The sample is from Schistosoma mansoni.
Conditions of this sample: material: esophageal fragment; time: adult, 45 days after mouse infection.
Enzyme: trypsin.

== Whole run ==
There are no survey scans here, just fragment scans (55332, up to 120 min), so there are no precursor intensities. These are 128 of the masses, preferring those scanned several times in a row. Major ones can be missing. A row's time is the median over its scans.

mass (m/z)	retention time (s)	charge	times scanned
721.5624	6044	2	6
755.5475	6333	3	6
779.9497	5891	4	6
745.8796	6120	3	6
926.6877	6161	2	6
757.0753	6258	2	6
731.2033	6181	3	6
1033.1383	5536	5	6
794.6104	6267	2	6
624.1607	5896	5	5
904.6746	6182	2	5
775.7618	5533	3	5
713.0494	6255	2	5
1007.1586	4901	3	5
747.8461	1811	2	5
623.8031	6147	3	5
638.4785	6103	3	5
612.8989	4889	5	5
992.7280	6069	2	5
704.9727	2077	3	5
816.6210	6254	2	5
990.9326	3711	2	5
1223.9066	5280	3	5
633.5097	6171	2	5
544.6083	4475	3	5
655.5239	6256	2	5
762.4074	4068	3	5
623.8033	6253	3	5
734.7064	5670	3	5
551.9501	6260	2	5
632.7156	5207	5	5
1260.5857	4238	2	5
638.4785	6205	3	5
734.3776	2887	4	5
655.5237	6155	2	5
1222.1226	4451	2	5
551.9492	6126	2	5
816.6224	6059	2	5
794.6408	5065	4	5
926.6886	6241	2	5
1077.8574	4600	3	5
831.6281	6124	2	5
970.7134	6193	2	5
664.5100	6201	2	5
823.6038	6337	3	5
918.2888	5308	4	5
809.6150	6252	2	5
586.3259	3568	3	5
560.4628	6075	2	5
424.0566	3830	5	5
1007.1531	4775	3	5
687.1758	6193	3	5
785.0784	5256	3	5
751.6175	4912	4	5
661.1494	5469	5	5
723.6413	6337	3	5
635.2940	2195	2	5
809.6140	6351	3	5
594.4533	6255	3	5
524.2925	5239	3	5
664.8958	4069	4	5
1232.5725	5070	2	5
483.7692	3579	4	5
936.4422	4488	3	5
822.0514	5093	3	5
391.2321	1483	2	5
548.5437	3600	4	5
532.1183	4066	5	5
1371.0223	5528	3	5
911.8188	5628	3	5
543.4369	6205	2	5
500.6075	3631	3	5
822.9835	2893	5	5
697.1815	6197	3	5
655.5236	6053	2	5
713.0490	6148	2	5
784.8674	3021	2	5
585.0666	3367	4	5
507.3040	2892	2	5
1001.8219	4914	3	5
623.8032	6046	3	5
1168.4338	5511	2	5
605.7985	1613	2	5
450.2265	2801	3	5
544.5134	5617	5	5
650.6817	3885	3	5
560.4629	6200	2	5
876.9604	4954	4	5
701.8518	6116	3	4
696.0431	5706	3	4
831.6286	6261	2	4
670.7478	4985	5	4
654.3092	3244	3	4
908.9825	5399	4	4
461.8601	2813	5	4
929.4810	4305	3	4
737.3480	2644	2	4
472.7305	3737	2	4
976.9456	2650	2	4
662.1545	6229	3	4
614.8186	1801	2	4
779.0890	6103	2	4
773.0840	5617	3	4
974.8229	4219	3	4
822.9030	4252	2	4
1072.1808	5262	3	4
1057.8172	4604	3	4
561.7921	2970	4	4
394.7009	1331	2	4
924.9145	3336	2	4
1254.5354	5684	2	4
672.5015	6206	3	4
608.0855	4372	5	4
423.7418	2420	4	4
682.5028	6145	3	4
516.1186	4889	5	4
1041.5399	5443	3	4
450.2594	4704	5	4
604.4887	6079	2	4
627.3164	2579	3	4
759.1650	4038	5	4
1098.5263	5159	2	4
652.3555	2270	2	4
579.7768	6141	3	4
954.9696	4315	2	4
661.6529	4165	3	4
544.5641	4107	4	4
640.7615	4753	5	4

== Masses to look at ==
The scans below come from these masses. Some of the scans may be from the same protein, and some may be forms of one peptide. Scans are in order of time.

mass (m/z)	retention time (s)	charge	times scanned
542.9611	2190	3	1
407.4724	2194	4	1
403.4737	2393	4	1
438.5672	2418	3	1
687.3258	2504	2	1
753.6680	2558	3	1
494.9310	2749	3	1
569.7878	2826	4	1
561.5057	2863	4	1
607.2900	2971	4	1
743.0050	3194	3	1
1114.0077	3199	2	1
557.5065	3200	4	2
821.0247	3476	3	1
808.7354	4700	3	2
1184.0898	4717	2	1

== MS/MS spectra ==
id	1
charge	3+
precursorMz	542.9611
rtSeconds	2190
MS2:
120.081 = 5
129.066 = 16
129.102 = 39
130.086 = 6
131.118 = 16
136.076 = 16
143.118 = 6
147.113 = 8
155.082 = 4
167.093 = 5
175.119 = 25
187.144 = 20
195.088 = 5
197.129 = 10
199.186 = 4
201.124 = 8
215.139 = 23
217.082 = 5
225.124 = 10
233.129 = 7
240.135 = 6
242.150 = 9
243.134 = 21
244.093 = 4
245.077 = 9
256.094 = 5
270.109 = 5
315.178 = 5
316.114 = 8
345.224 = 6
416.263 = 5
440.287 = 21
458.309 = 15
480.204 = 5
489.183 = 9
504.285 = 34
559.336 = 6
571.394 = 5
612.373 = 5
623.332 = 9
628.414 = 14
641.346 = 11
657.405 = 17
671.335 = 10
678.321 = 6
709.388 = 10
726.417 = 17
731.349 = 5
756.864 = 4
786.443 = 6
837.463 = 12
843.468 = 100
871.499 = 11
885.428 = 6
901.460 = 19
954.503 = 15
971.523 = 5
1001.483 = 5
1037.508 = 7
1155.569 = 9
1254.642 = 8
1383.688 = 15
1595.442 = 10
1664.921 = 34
Top candidate: KQLELNPYHPM[+15.9949]IK
Est. probability: 90%
Protein: Putative heat shock protein (A0A3Q0KHG3)
Fragment assignments:
147.113 y1
504.285 y4
641.346 y5
901.460 y7
612.373 b5
726.417 b6
129.102 y1-18
130.086 y1-17
440.287 y4-64
837.463 y7-64
240.135 b2-17
120.081 b2-18^2+
709.388 b6-17
136.076 imm Y
Likely co-fragmented peptide: LQGELQQLR, 2+, precursor 542.81. Ions: y1 175.119, b2 242.150, y3 416.263, y5 657.405, y6 786.443, y7 843.468, y8 971.523

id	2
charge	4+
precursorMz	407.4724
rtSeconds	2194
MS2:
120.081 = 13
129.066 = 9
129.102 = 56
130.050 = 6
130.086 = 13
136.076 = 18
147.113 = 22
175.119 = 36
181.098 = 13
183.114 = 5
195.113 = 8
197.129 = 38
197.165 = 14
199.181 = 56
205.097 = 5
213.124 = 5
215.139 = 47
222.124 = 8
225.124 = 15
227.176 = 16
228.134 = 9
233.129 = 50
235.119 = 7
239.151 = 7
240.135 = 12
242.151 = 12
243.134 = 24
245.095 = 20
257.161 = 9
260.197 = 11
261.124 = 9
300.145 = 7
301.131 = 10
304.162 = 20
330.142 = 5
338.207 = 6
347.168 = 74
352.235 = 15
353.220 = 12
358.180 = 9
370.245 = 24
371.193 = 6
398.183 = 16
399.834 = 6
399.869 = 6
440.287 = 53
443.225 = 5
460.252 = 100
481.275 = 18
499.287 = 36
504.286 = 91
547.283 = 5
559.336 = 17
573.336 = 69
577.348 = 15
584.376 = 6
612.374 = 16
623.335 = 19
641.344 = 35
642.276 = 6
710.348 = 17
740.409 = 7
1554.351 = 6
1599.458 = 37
The same neutral mass as scan 1, at another charge and at about the same time. The peaks in common include scan 1's b5, y1, y4 and y5.
Top candidate: KQLELNPYHPM[+15.9949]IK
Est. probability: 99%
Protein: Putative heat shock protein (A0A3Q0KHG3)
Fragment assignments:
147.113 y1
260.197 y2
504.286 y4
641.344 y5
257.161 b2
370.245 b3
499.287 b4
612.374 b5
129.102 y1-18
130.086 y1-17
440.287 y4-64
577.348 y5-64
740.409 y6-64
239.151 b2-18
240.135 b2-17
120.081 b2-18^2+
352.235 b3-18
353.220 b3-17
481.275 b4-18
584.376 a5
358.180 internal PM[+15.9949]I
371.193 internal QLE
398.183 internal PYH
642.276 internal PYHPM[+15.9949]
136.076 imm Y

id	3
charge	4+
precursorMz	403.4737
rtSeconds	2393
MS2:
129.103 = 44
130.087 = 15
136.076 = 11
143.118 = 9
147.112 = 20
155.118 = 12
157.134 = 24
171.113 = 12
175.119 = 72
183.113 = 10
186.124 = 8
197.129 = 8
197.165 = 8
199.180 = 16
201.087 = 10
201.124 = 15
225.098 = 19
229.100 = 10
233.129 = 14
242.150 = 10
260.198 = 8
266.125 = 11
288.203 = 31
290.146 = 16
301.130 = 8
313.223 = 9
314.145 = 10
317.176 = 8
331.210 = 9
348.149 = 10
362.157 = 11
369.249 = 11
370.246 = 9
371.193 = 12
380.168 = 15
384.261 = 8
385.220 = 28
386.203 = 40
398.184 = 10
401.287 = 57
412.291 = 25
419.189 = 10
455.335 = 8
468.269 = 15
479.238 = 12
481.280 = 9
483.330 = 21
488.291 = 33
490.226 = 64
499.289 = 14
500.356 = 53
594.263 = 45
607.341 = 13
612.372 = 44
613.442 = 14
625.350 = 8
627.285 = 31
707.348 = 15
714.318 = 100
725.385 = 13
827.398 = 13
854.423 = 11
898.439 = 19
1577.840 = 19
Against scan 2, the neutral mass is about 15.99 Da lighter. Shared peaks include that scan's b3, b4, b5, y1 and y2. Shifted by that mass: scan 2's y4 to 488.291, y5 to 625.350.
Top candidate: KQLELNPYHPMIK
Est. probability: 99%
Protein: Putative heat shock protein (A0A3Q0KHG3)
Fragment assignments:
147.112 y1
260.198 y2
488.291 y4
625.350 y5
370.246 b3
499.289 b4
612.372 b5
129.103 y1-18
130.087 y1-17
481.280 b4-18
136.076 imm Y
Likely co-fragmented peptide: HQNVDIVIIR, 3+, precursor 402.90. Ions: y1 175.119, b2 266.125, y2 288.203, b3 380.168, y3 401.287, b4 479.238, y4 500.356, b5 594.263, y5 613.442, b6 707.348

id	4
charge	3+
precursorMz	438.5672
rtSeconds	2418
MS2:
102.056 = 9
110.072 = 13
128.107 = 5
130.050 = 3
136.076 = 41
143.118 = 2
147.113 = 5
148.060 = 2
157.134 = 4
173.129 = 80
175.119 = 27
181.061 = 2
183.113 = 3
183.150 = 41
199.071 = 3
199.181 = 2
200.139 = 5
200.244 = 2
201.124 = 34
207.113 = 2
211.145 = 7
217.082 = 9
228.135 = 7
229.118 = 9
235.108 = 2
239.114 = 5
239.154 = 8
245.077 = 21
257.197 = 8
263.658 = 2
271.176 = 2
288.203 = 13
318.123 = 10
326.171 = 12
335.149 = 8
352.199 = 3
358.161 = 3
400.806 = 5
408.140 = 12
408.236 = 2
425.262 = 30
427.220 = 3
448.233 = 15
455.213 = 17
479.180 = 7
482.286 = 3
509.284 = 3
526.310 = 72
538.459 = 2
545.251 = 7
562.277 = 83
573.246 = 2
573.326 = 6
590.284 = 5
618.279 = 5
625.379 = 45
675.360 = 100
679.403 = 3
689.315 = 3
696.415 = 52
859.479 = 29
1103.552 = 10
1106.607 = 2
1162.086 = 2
Top candidate: PIDEYAVTHLR
Est. probability: 99%
Protein: Putative heat shock protein (A0A3Q0KHG3)
Fragment assignments:
175.119 y1
288.203 y2
425.262 y3
526.310 y4
263.658 y4^2+
625.379 y5
696.415 y6
859.479 y7
1103.552 y9
211.145 b2
326.171 b3
455.213 b4
618.279 b5
689.315 b6
271.176 y2-17
408.236 y3-17
509.284 y4-17
183.150 a2
427.220 a4
590.284 a5
173.129 internal VT-28
183.113 internal VT-18
201.124 internal VT
207.113 internal YA-28
217.082 internal DE-28
229.118 internal ID
235.108 internal YA
239.114 internal TH
245.077 internal DE
352.199 internal THL
358.161 internal IDE
408.140 internal DEY
479.180 internal DEYA
102.056 imm E
110.072 imm H
136.076 imm Y

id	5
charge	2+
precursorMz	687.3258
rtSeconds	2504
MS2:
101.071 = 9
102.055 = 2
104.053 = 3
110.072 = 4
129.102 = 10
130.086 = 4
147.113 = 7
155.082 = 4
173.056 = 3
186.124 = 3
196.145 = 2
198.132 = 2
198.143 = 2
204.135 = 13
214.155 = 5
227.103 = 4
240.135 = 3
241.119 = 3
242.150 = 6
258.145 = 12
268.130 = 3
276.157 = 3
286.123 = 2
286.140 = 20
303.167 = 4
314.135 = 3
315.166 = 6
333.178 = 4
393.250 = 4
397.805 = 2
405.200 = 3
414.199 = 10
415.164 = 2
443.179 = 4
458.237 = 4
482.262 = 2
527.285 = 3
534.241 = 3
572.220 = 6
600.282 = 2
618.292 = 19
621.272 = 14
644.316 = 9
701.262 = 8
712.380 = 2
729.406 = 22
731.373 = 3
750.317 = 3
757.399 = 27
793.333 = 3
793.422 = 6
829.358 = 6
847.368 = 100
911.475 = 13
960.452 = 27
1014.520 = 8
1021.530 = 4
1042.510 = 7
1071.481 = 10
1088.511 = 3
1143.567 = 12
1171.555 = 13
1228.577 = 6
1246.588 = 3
Top candidate: DGLQLPESEEEK
Est. probability: 99%
Protein: Putative heat shock protein (A0A3Q0KHG3)
Fragment assignments:
147.113 y1
276.157 y2
405.200 y3
534.241 y4
621.272 y5
750.317 y6
847.368 y7
960.452 y8
1088.511 y9
173.056 b2
286.140 b3
414.199 b4
527.285 b5
129.102 y1-18
130.086 y1-17
829.358 y7-18
1071.481 y9-17
268.130 b3-18
258.145 a3
214.155 internal LQ-28
227.103 internal PE
242.150 internal LQ
314.135 internal PES
443.179 internal PESE
572.220 internal PESEE
701.262 internal PESEEE
101.071 imm Q
102.055 imm E
Likely co-fragmented peptide: RATEWLPGMEGK, 2+, precursor 687.85. Ions: y2 204.135, y3 333.178, b4 458.237, y6 618.292, b5 644.316, y7 731.373, b6 757.399, b8 911.475, b9 1042.510, b10 1171.555, b11 1228.577

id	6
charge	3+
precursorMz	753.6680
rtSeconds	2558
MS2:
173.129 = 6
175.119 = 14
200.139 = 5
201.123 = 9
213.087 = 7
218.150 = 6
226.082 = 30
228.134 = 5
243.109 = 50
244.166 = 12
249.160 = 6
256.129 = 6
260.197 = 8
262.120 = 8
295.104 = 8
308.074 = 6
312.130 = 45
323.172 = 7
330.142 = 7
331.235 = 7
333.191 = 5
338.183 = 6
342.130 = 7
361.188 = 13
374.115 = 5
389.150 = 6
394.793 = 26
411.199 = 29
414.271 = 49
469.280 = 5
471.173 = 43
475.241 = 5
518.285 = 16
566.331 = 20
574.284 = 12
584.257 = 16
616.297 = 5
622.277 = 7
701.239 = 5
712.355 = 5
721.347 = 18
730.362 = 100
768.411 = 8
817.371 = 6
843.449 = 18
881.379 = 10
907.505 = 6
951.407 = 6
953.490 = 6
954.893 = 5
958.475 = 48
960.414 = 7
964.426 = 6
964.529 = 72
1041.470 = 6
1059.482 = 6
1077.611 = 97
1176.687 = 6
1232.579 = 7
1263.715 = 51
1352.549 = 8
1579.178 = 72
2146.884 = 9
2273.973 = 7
Top candidate: SIHHM[+15.9949]VC[+57.0215]M[+15.9949]C[+57.0215]LDIPDEEIK
Est. probability: 99%
Protein: Putative heat shock protein (A0A3Q0KHG3)
Fragment assignments:
260.197 y2
518.285 y4
730.362 y6
843.449 y7
958.475 y8
616.297 y10^2+
201.123 b2
338.183 b3
475.241 b4
622.277 b5
721.347 b6
881.379 b7
712.355 y6-18
1352.549 b11-64
173.129 a2
342.130 internal PDE
389.150 internal C[+57.0215]LD
471.173 internal PDEE
584.257 internal PDEEI

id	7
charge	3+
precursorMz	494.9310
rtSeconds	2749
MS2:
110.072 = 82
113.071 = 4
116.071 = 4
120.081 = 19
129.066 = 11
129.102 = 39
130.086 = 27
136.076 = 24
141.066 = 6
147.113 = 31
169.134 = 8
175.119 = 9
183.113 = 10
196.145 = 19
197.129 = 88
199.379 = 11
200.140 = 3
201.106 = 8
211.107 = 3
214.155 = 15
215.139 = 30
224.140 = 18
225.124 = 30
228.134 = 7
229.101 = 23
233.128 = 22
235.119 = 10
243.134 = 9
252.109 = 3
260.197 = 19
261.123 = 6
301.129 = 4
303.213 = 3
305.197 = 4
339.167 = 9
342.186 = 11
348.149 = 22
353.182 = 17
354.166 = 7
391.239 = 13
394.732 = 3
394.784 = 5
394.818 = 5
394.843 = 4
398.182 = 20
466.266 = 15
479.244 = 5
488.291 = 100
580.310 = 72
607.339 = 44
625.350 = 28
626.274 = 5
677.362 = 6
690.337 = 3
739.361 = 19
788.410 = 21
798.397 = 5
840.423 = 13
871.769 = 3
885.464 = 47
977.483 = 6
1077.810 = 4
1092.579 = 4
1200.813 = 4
Relative to scan 3, this peptide measures about 128.09 Da lighter. The peaks in common include scan 3's y1, y2, y4 and y5.
Top candidate: QLELNPYHPMIK
Est. probability: 99%
Protein: Putative heat shock protein (A0A3Q0KHG3)
Fragment assignments:
147.113 y1
260.197 y2
391.239 y3
488.291 y4
625.350 y5
788.410 y6
885.464 y7
129.102 y1-18
130.086 y1-17
224.140 b2-18
225.124 b2-17
353.182 b3-18
354.166 b3-17
466.266 b4-18
580.310 b5-18
677.362 b6-18
840.423 b7-18
977.483 b8-18
214.155 a2
200.140 internal LN-28
201.106 internal PM-28
215.139 internal LE-28
228.134 internal LN
229.101 internal PM
233.128 internal PY-28
235.119 internal HP
243.134 internal LE
261.123 internal PY
301.129 internal YH
342.186 internal PMI
398.182 internal PYH
479.244 internal HPMI
626.274 internal PYHPM
739.361 internal PYHPMI
110.072 imm H
136.076 imm Y

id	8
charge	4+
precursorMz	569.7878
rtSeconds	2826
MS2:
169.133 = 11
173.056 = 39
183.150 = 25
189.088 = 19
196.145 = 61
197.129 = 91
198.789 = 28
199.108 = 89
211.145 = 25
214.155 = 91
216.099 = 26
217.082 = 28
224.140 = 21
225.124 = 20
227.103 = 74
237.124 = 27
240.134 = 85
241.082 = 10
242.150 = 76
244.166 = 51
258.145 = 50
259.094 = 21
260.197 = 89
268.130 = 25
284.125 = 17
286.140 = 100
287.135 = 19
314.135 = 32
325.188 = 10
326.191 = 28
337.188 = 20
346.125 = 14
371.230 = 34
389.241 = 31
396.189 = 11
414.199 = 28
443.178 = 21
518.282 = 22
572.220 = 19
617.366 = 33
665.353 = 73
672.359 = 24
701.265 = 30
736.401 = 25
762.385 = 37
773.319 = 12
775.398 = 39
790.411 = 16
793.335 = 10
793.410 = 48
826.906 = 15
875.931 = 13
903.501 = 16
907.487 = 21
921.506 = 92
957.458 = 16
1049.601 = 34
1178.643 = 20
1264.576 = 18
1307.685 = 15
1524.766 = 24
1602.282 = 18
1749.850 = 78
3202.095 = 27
Compared with scan 5, the neutral mass is about 902.49 Da heavier. The peaks in common include scan 5's b2, b3 and b4. Shifted by that mass: scan 5's y1 to 1049.601 (y8 here), y2 to 1178.643 (y9 here), y3 to 1307.685 (y10 here), y7 to 1749.850 (y14 here).
Top candidate: DGLQLPESEEEKKQFEELK
Est. probability: 99%
Protein: Putative heat shock protein (A0A3Q0KHG3)
Fragment assignments:
260.197 y2
389.241 y3
518.282 y4
665.353 y5
793.410 y6
921.506 y7
1049.601 y8
1178.643 y9
1307.685 y10
762.385 y12^2+
826.906 y13^2+
1749.850 y14
173.056 b2
286.140 b3
414.199 b4
371.230 y3-18
775.398 y6-18
903.501 y7-18
268.130 b3-18
396.189 b4-18
258.145 a3
314.135 internal PES
346.125 internal ESE
443.178 internal PESE
572.220 internal PESEE
701.265 internal PESEEE

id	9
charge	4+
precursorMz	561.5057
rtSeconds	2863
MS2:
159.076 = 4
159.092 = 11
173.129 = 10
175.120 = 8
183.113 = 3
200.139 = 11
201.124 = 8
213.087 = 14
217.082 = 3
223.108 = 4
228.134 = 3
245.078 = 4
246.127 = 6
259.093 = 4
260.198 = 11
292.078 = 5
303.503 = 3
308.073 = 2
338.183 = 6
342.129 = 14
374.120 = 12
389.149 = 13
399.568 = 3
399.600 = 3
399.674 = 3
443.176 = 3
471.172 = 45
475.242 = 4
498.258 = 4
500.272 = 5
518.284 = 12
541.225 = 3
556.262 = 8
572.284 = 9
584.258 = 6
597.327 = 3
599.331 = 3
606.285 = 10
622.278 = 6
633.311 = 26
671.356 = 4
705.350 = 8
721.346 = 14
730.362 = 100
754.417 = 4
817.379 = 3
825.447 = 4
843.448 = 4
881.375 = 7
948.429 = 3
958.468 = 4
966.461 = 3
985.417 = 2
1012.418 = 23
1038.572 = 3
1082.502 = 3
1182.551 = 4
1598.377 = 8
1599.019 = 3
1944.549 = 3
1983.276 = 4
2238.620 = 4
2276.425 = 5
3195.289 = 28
Compared with scan 6, the neutral mass is about 15.99 Da lighter. The peaks in common include that scan's b5, b6, b7, y2, y4, y6, y7 and y8.
Top candidate: SIHHM[+15.9949]VC[+57.0215]MC[+57.0215]LDIPDEEIK
Est. probability: 95%
Protein: Putative heat shock protein (A0A3Q0KHG3)
Fragment assignments:
260.198 y2
518.284 y4
633.311 y5
730.362 y6
843.448 y7
958.468 y8
201.124 b2
338.183 b3
475.242 b4
622.278 b5
721.346 b6
881.375 b7
1012.418 b8
500.272 y4-18
183.113 b2-18
817.379 b7-64
173.129 a2
213.087 internal PD
217.082 internal DE-28
245.078 internal DE
259.093 internal EE
292.078 internal C[+57.0215]M
342.129 internal PDE
374.120 internal DEE
389.149 internal C[+57.0215]LD
471.172 internal PDEE
584.258 internal PDEEI

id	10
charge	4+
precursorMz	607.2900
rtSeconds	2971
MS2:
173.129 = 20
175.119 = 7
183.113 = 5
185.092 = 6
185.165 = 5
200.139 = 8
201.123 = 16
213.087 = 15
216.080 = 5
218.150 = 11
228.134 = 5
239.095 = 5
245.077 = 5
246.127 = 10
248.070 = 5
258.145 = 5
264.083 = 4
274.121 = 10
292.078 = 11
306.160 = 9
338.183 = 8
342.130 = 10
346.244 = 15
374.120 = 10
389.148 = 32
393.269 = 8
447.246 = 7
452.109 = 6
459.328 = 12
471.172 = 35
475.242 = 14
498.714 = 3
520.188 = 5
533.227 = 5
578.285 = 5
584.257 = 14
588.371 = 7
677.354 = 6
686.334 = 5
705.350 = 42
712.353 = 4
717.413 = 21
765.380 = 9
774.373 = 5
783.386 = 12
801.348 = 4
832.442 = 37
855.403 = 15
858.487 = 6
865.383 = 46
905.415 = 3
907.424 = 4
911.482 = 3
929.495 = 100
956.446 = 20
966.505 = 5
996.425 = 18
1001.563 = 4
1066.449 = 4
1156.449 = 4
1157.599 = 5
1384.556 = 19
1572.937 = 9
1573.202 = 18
Compared with scan 6, the neutral mass is about 167.15 Da heavier. Shared peaks include that scan's b2, b3 and b4.
Top candidate: SIHHMVC[+57.0215]MC[+57.0215]LDIPDEEIKAK
Est. probability: 99%
Protein: Putative heat shock protein (A0A3Q0KHG3)
Fragment assignments:
218.150 y2
346.244 y3
459.328 y4
588.371 y5
717.413 y6
832.442 y7
929.495 y8
1157.599 y10
201.123 b2
338.183 b3
475.242 b4
705.350 b6
865.383 b7
996.425 b8
498.714 b8^2+
1156.449 b9
1384.556 b11
200.139 y2-18
911.482 y8-18
183.113 b2-18
173.129 a2
447.246 a4
677.354 a6
185.092 internal PD-28
213.087 internal PD
245.077 internal DE
246.127 internal C[+57.0215]L-28
264.083 internal C[+57.0215]M-28
274.121 internal C[+57.0215]L
292.078 internal C[+57.0215]M
342.130 internal PDE
374.120 internal DEE
389.148 internal C[+57.0215]LD
452.109 internal C[+57.0215]MC[+57.0215]
471.172 internal PDEE
520.188 internal MC[+57.0215]LD
584.257 internal PDEEI
712.353 internal PDEEIK

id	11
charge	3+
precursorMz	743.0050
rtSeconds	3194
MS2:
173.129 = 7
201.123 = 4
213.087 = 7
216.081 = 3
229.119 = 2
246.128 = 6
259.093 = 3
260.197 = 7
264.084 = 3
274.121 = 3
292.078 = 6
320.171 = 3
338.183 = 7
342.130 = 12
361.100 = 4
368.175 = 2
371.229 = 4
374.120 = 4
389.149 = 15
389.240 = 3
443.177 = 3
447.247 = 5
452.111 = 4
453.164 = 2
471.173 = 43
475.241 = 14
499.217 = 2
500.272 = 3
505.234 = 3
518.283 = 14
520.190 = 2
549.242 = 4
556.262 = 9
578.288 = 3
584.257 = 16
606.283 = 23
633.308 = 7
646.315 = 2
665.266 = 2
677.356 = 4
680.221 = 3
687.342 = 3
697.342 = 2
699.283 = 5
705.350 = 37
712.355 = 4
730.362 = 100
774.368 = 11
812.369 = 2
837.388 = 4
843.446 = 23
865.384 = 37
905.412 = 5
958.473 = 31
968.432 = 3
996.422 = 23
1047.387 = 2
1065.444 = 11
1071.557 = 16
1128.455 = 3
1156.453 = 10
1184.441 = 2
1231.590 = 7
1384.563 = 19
Compared with scan 9, the neutral mass is about 16.00 Da lighter. Shared peaks include scan 9's b3, b4, y2, y4, y5, y6, y7 and y8. Moved by the same mass: scan 9's b5 to 606.283, b6 to 705.350, b7 to 865.384, b8 to 996.422.
Top candidate: SIHHMVC[+57.0215]MC[+57.0215]LDIPDEEIK
Est. probability: 99%
Protein: Putative heat shock protein (A0A3Q0KHG3)
Fragment assignments:
260.197 y2
389.240 y3
518.283 y4
633.308 y5
730.362 y6
843.446 y7
958.473 y8
1071.557 y9
1231.590 y10
201.123 b2
338.183 b3
475.241 b4
606.283 b5
705.350 b6
865.384 b7
996.422 b8
1156.453 b9
1384.563 b11
371.229 y3-18
500.272 y4-18
712.355 y6-18
320.171 b3-18
229.119 b4-18^2+
687.342 b6-18
173.129 a2
447.247 a4
578.288 a5
677.356 a6
837.388 a7
968.432 a8
1128.455 a9
213.087 internal PD
246.128 internal C[+57.0215]L-28
259.093 internal EE
264.084 internal C[+57.0215]M-28
274.121 internal C[+57.0215]L
292.078 internal C[+57.0215]M
342.130 internal PDE
368.175 internal HMV
374.120 internal DEE
389.149 internal C[+57.0215]LD
452.111 internal C[+57.0215]MC[+57.0215]
471.173 internal PDEE
505.234 internal HHMV
520.190 internal MC[+57.0215]LD
584.257 internal PDEEI

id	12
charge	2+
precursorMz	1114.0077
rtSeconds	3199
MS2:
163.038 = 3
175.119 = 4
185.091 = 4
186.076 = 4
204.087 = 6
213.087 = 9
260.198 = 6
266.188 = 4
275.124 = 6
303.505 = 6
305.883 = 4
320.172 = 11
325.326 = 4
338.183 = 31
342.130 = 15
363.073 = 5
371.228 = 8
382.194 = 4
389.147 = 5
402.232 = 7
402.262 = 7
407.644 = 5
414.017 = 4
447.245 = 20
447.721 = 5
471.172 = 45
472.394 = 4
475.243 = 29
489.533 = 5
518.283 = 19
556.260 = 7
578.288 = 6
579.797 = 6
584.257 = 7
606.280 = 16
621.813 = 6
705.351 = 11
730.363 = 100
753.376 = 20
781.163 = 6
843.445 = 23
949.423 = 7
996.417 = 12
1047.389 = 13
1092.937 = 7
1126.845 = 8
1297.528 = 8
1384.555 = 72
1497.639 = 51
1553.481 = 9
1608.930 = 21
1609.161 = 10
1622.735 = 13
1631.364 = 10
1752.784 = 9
The same neutral mass as scan 11, at another charge and at about the same time. The peaks in common include that scan's b5, b6, b8, b11, y2, y4, y6 and y7.
Top candidate: SIHHMVC[+57.0215]MC[+57.0215]LDIPDEEIK
Est. probability: 99%
Protein: Putative heat shock protein (A0A3Q0KHG3)
Fragment assignments:
260.198 y2
518.283 y4
730.363 y6
843.445 y7
1752.784 y14
338.183 b3
475.243 b4
606.280 b5
705.351 b6
996.417 b8
1384.555 b11
1497.639 b12
371.228 y3-18
320.172 b3-18
447.245 a4
578.288 a5
185.091 internal PD-28
213.087 internal PD
275.124 internal HH
342.130 internal PDE
389.147 internal C[+57.0215]LD
471.172 internal PDEE
584.257 internal PDEEI

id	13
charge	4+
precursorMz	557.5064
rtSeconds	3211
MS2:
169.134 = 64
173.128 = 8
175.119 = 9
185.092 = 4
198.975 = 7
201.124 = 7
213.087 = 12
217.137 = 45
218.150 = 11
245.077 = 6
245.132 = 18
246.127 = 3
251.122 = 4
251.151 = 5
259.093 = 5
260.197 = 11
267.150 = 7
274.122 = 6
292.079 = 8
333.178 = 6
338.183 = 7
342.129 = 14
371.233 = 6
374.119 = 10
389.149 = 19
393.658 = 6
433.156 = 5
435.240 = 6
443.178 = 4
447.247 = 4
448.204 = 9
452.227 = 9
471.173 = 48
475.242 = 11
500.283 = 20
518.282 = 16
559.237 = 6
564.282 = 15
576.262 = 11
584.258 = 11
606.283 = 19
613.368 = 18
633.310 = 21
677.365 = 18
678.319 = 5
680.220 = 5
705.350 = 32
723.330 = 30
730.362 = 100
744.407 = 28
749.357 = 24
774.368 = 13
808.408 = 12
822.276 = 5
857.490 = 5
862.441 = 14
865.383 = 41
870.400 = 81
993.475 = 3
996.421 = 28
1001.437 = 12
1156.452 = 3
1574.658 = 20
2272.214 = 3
The same neutral mass as scan 11, in a different charge state and at about the same time. The peaks in common include scan 11's b6, b7, b8, b9, y2, y4, y5 and y6.
Top candidate: SIHHMVC[+57.0215]MC[+57.0215]LDIPDEEIK
Est. probability: 99%
Protein: Putative heat shock protein (A0A3Q0KHG3)
Fragment assignments:
260.197 y2
518.282 y4
633.310 y5
730.362 y6
201.124 b2
338.183 b3
475.242 b4
606.283 b5
705.350 b6
865.383 b7
996.421 b8
1156.452 b9
371.233 y3-18
173.128 a2
447.247 a4
342.129 internal PDE
374.119 internal DEE
389.149 internal C[+57.0215]LD
471.173 internal PDEE
584.258 internal PDEEI
Likely co-fragmented peptide: IHSNPEAIMLELM[+15.9949]R, 3+, precursor 557.29. Ions: y1 175.119, b2 251.151, y3 435.240, b4 452.227, y4 564.282, y5 677.365, b6 678.319, b7 749.357, y6 808.408, b8 862.441

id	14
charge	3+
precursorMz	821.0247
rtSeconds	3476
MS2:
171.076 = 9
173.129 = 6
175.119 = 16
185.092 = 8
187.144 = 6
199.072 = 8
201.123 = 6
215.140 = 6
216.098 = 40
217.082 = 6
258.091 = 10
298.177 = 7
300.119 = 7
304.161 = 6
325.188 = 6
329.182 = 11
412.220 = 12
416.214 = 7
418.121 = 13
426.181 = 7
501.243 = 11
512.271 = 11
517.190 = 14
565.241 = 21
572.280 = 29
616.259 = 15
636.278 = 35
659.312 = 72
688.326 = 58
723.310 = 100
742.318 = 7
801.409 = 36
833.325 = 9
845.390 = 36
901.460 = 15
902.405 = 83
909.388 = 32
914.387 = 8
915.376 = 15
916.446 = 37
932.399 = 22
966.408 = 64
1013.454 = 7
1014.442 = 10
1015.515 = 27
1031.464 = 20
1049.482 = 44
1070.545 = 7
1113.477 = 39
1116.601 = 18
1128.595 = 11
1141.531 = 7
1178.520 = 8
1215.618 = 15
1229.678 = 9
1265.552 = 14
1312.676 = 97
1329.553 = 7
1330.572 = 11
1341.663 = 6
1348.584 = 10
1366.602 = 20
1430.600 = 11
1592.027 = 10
Top candidate: LTNSPC[+57.0215]C[+57.0215]VVTSEFGWSANM[+15.9949]ER
Est. probability: 99%
Protein: Putative heat shock protein (A0A3Q0KHG3)
Fragment assignments:
175.119 y1
304.161 y2
565.241 y4
636.278 y5
723.310 y6
909.388 y7
966.408 y8
1113.477 y9
1329.553 y11
1430.600 y12
215.140 b2
329.182 b3
416.214 b4
833.325 b7
932.399 b8
1031.464 b9
1348.584 b12
501.243 y4-64
572.280 y5-64
659.312 y6-64
845.390 y7-64
1049.482 y9-64
1178.520 y10-64
1265.552 y11-64
1366.602 y12-64
914.387 b8-18
915.376 b8-17
1013.454 b9-18
1014.442 b9-17
1330.572 b12-18
187.144 a2
418.121 internal PC[+57.0215]C[+57.0215]
517.190 internal PC[+57.0215]C[+57.0215]V
616.259 internal PC[+57.0215]C[+57.0215]VV
Likely co-fragmented peptide: SQLPSLVDIPGEETR, 2+, precursor 820.93. Ions: b2 216.098, y6 688.326, y7 801.409, y10 1128.595, y11 1215.618, y12 1312.676

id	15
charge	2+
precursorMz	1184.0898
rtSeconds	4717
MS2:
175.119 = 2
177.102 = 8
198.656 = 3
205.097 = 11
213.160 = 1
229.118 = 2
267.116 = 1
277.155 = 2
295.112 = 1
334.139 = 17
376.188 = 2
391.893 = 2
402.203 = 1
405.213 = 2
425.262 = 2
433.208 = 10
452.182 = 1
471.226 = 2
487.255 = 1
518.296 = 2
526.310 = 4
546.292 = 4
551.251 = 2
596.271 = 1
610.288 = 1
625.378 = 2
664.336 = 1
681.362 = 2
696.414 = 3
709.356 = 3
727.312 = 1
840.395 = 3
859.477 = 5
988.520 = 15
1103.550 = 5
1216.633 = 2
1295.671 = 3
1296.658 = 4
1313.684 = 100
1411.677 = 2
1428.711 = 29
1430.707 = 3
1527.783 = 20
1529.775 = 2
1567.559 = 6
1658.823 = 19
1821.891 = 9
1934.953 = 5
Relative to scan 4, this peptide measures about 1053.49 Da heavier. The peaks in common include scan 4's y1, y3, y4, y5, y6, y7 and y9.
Top candidate: GFEVLYMVDPIDEYAVTHLR
Est. probability: 99%
Protein: Putative heat shock protein (A0A3Q0KHG3)
Fragment assignments:
175.119 y1
425.262 y3
526.310 y4
625.378 y5
696.414 y6
859.477 y7
988.520 y8
1103.550 y9
1216.633 y10
1313.684 y11
1428.711 y12
1527.783 y13
1658.823 y14
1821.891 y15
1934.953 y16
205.097 b2
334.139 b3
433.208 b4
546.292 b5
709.356 b6
840.395 b7
1295.671 y11-18
1296.658 y11-17
1411.677 y12-17
177.102 a2
405.213 a4
518.296 a5
681.362 a6
213.160 internal VL
229.118 internal EV
267.116 internal YM-28
277.155 internal LY
295.112 internal YM
376.188 internal FEV

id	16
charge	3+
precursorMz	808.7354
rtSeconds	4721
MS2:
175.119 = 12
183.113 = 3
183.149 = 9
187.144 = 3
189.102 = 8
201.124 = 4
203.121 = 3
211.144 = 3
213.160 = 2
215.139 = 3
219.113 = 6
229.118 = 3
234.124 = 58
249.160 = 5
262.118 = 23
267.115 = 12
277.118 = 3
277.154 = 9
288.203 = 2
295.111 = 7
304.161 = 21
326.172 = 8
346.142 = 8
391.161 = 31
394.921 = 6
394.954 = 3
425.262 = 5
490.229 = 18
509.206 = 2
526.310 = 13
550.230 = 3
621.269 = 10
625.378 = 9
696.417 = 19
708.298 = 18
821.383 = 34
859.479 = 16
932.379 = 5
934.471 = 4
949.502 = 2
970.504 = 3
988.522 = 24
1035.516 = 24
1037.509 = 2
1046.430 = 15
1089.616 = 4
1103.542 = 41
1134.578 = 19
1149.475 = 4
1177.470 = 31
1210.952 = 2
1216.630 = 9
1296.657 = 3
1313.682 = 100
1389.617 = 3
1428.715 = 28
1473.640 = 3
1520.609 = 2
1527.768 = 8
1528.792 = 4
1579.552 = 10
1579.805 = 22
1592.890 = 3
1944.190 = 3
Relative to scan 15, the neutral mass is about 57.02 Da heavier. Shared peaks include scan 15's y6, y7, y8, y9, y10, y11, y12 and y13. Shifted by that mass: that scan's b2 to 262.118, b3 to 391.161, b4 to 490.229.
Top candidate: [+57.0215]-GFEVLYMVDPIDEYAVTHLR
Est. probability: 70%
Lower-ranked matches: none of these, 30%
Protein: Putative heat shock protein (A0A3Q0KHG3), if the peptide is right
Fragment assignments:
175.119 y1
288.203 y2
425.262 y3
526.310 y4
625.378 y5
696.417 y6
859.479 y7
988.522 y8
1103.542 y9
1216.630 y10
1313.682 y11
1428.715 y12
1527.768 y13
262.118 b2
391.161 b3
490.229 b4
970.504 y8-18
1296.657 y11-17
234.124 a2
183.113 internal VT-18
183.149 internal PI-28
201.124 internal VT
211.144 internal PI
213.160 internal VL
229.118 internal EV
249.160 internal LY-28
267.115 internal YM-28
277.118 internal FE
277.154 internal LY
295.111 internal YM
326.172 internal DPI
346.142 internal MVD
509.206 internal YMVD

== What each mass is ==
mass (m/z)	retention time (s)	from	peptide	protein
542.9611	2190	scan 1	KQLELNPYHPM[+15.9949]IK	Putative heat shock protein (A0A3Q0KHG3)
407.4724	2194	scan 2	KQLELNPYHPM[+15.9949]IK	Putative heat shock protein (A0A3Q0KHG3)
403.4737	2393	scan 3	KQLELNPYHPMIK	Putative heat shock protein (A0A3Q0KHG3)
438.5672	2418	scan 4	PIDEYAVTHLR	Putative heat shock protein (A0A3Q0KHG3)
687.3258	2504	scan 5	DGLQLPESEEEK	Putative heat shock protein (A0A3Q0KHG3)
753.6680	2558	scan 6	SIHHM[+15.9949]VC[+57.0215]M[+15.9949]C[+57.0215]LDIPDEEIK	Putative heat shock protein (A0A3Q0KHG3)
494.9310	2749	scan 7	QLELNPYHPMIK	Putative heat shock protein (A0A3Q0KHG3)
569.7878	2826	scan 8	DGLQLPESEEEKKQFEELK	Putative heat shock protein (A0A3Q0KHG3)
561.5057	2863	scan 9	SIHHM[+15.9949]VC[+57.0215]MC[+57.0215]LDIPDEEIK	Putative heat shock protein (A0A3Q0KHG3)
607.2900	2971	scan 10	SIHHMVC[+57.0215]MC[+57.0215]LDIPDEEIKAK	Putative heat shock protein (A0A3Q0KHG3)
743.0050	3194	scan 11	SIHHMVC[+57.0215]MC[+57.0215]LDIPDEEIK	Putative heat shock protein (A0A3Q0KHG3)
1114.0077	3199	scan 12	SIHHMVC[+57.0215]MC[+57.0215]LDIPDEEIK	Putative heat shock protein (A0A3Q0KHG3)
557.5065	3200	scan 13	SIHHMVC[+57.0215]MC[+57.0215]LDIPDEEIK	Putative heat shock protein (A0A3Q0KHG3)
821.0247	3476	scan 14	LTNSPC[+57.0215]C[+57.0215]VVTSEFGWSANM[+15.9949]ER	Putative heat shock protein (A0A3Q0KHG3)
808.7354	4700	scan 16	[+57.0215]-GFEVLYMVDPIDEYAVTHLR (uncertain)	Putative heat shock protein (A0A3Q0KHG3), if the peptide is right
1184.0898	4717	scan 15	GFEVLYMVDPIDEYAVTHLR	Putative heat shock protein (A0A3Q0KHG3)

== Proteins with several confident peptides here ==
- Scans 1, 2, 3, 4, 5, 6, 7, 8, 9, 10, 11, 12, 13, 14 and 15: 9 peptides of Putative heat shock protein (A0A3Q0KHG3). These scans cover residues 502-521, 534-552, 579-599, 619-631 and 674-693 of its 718 residues. Scan 16 may belong here too.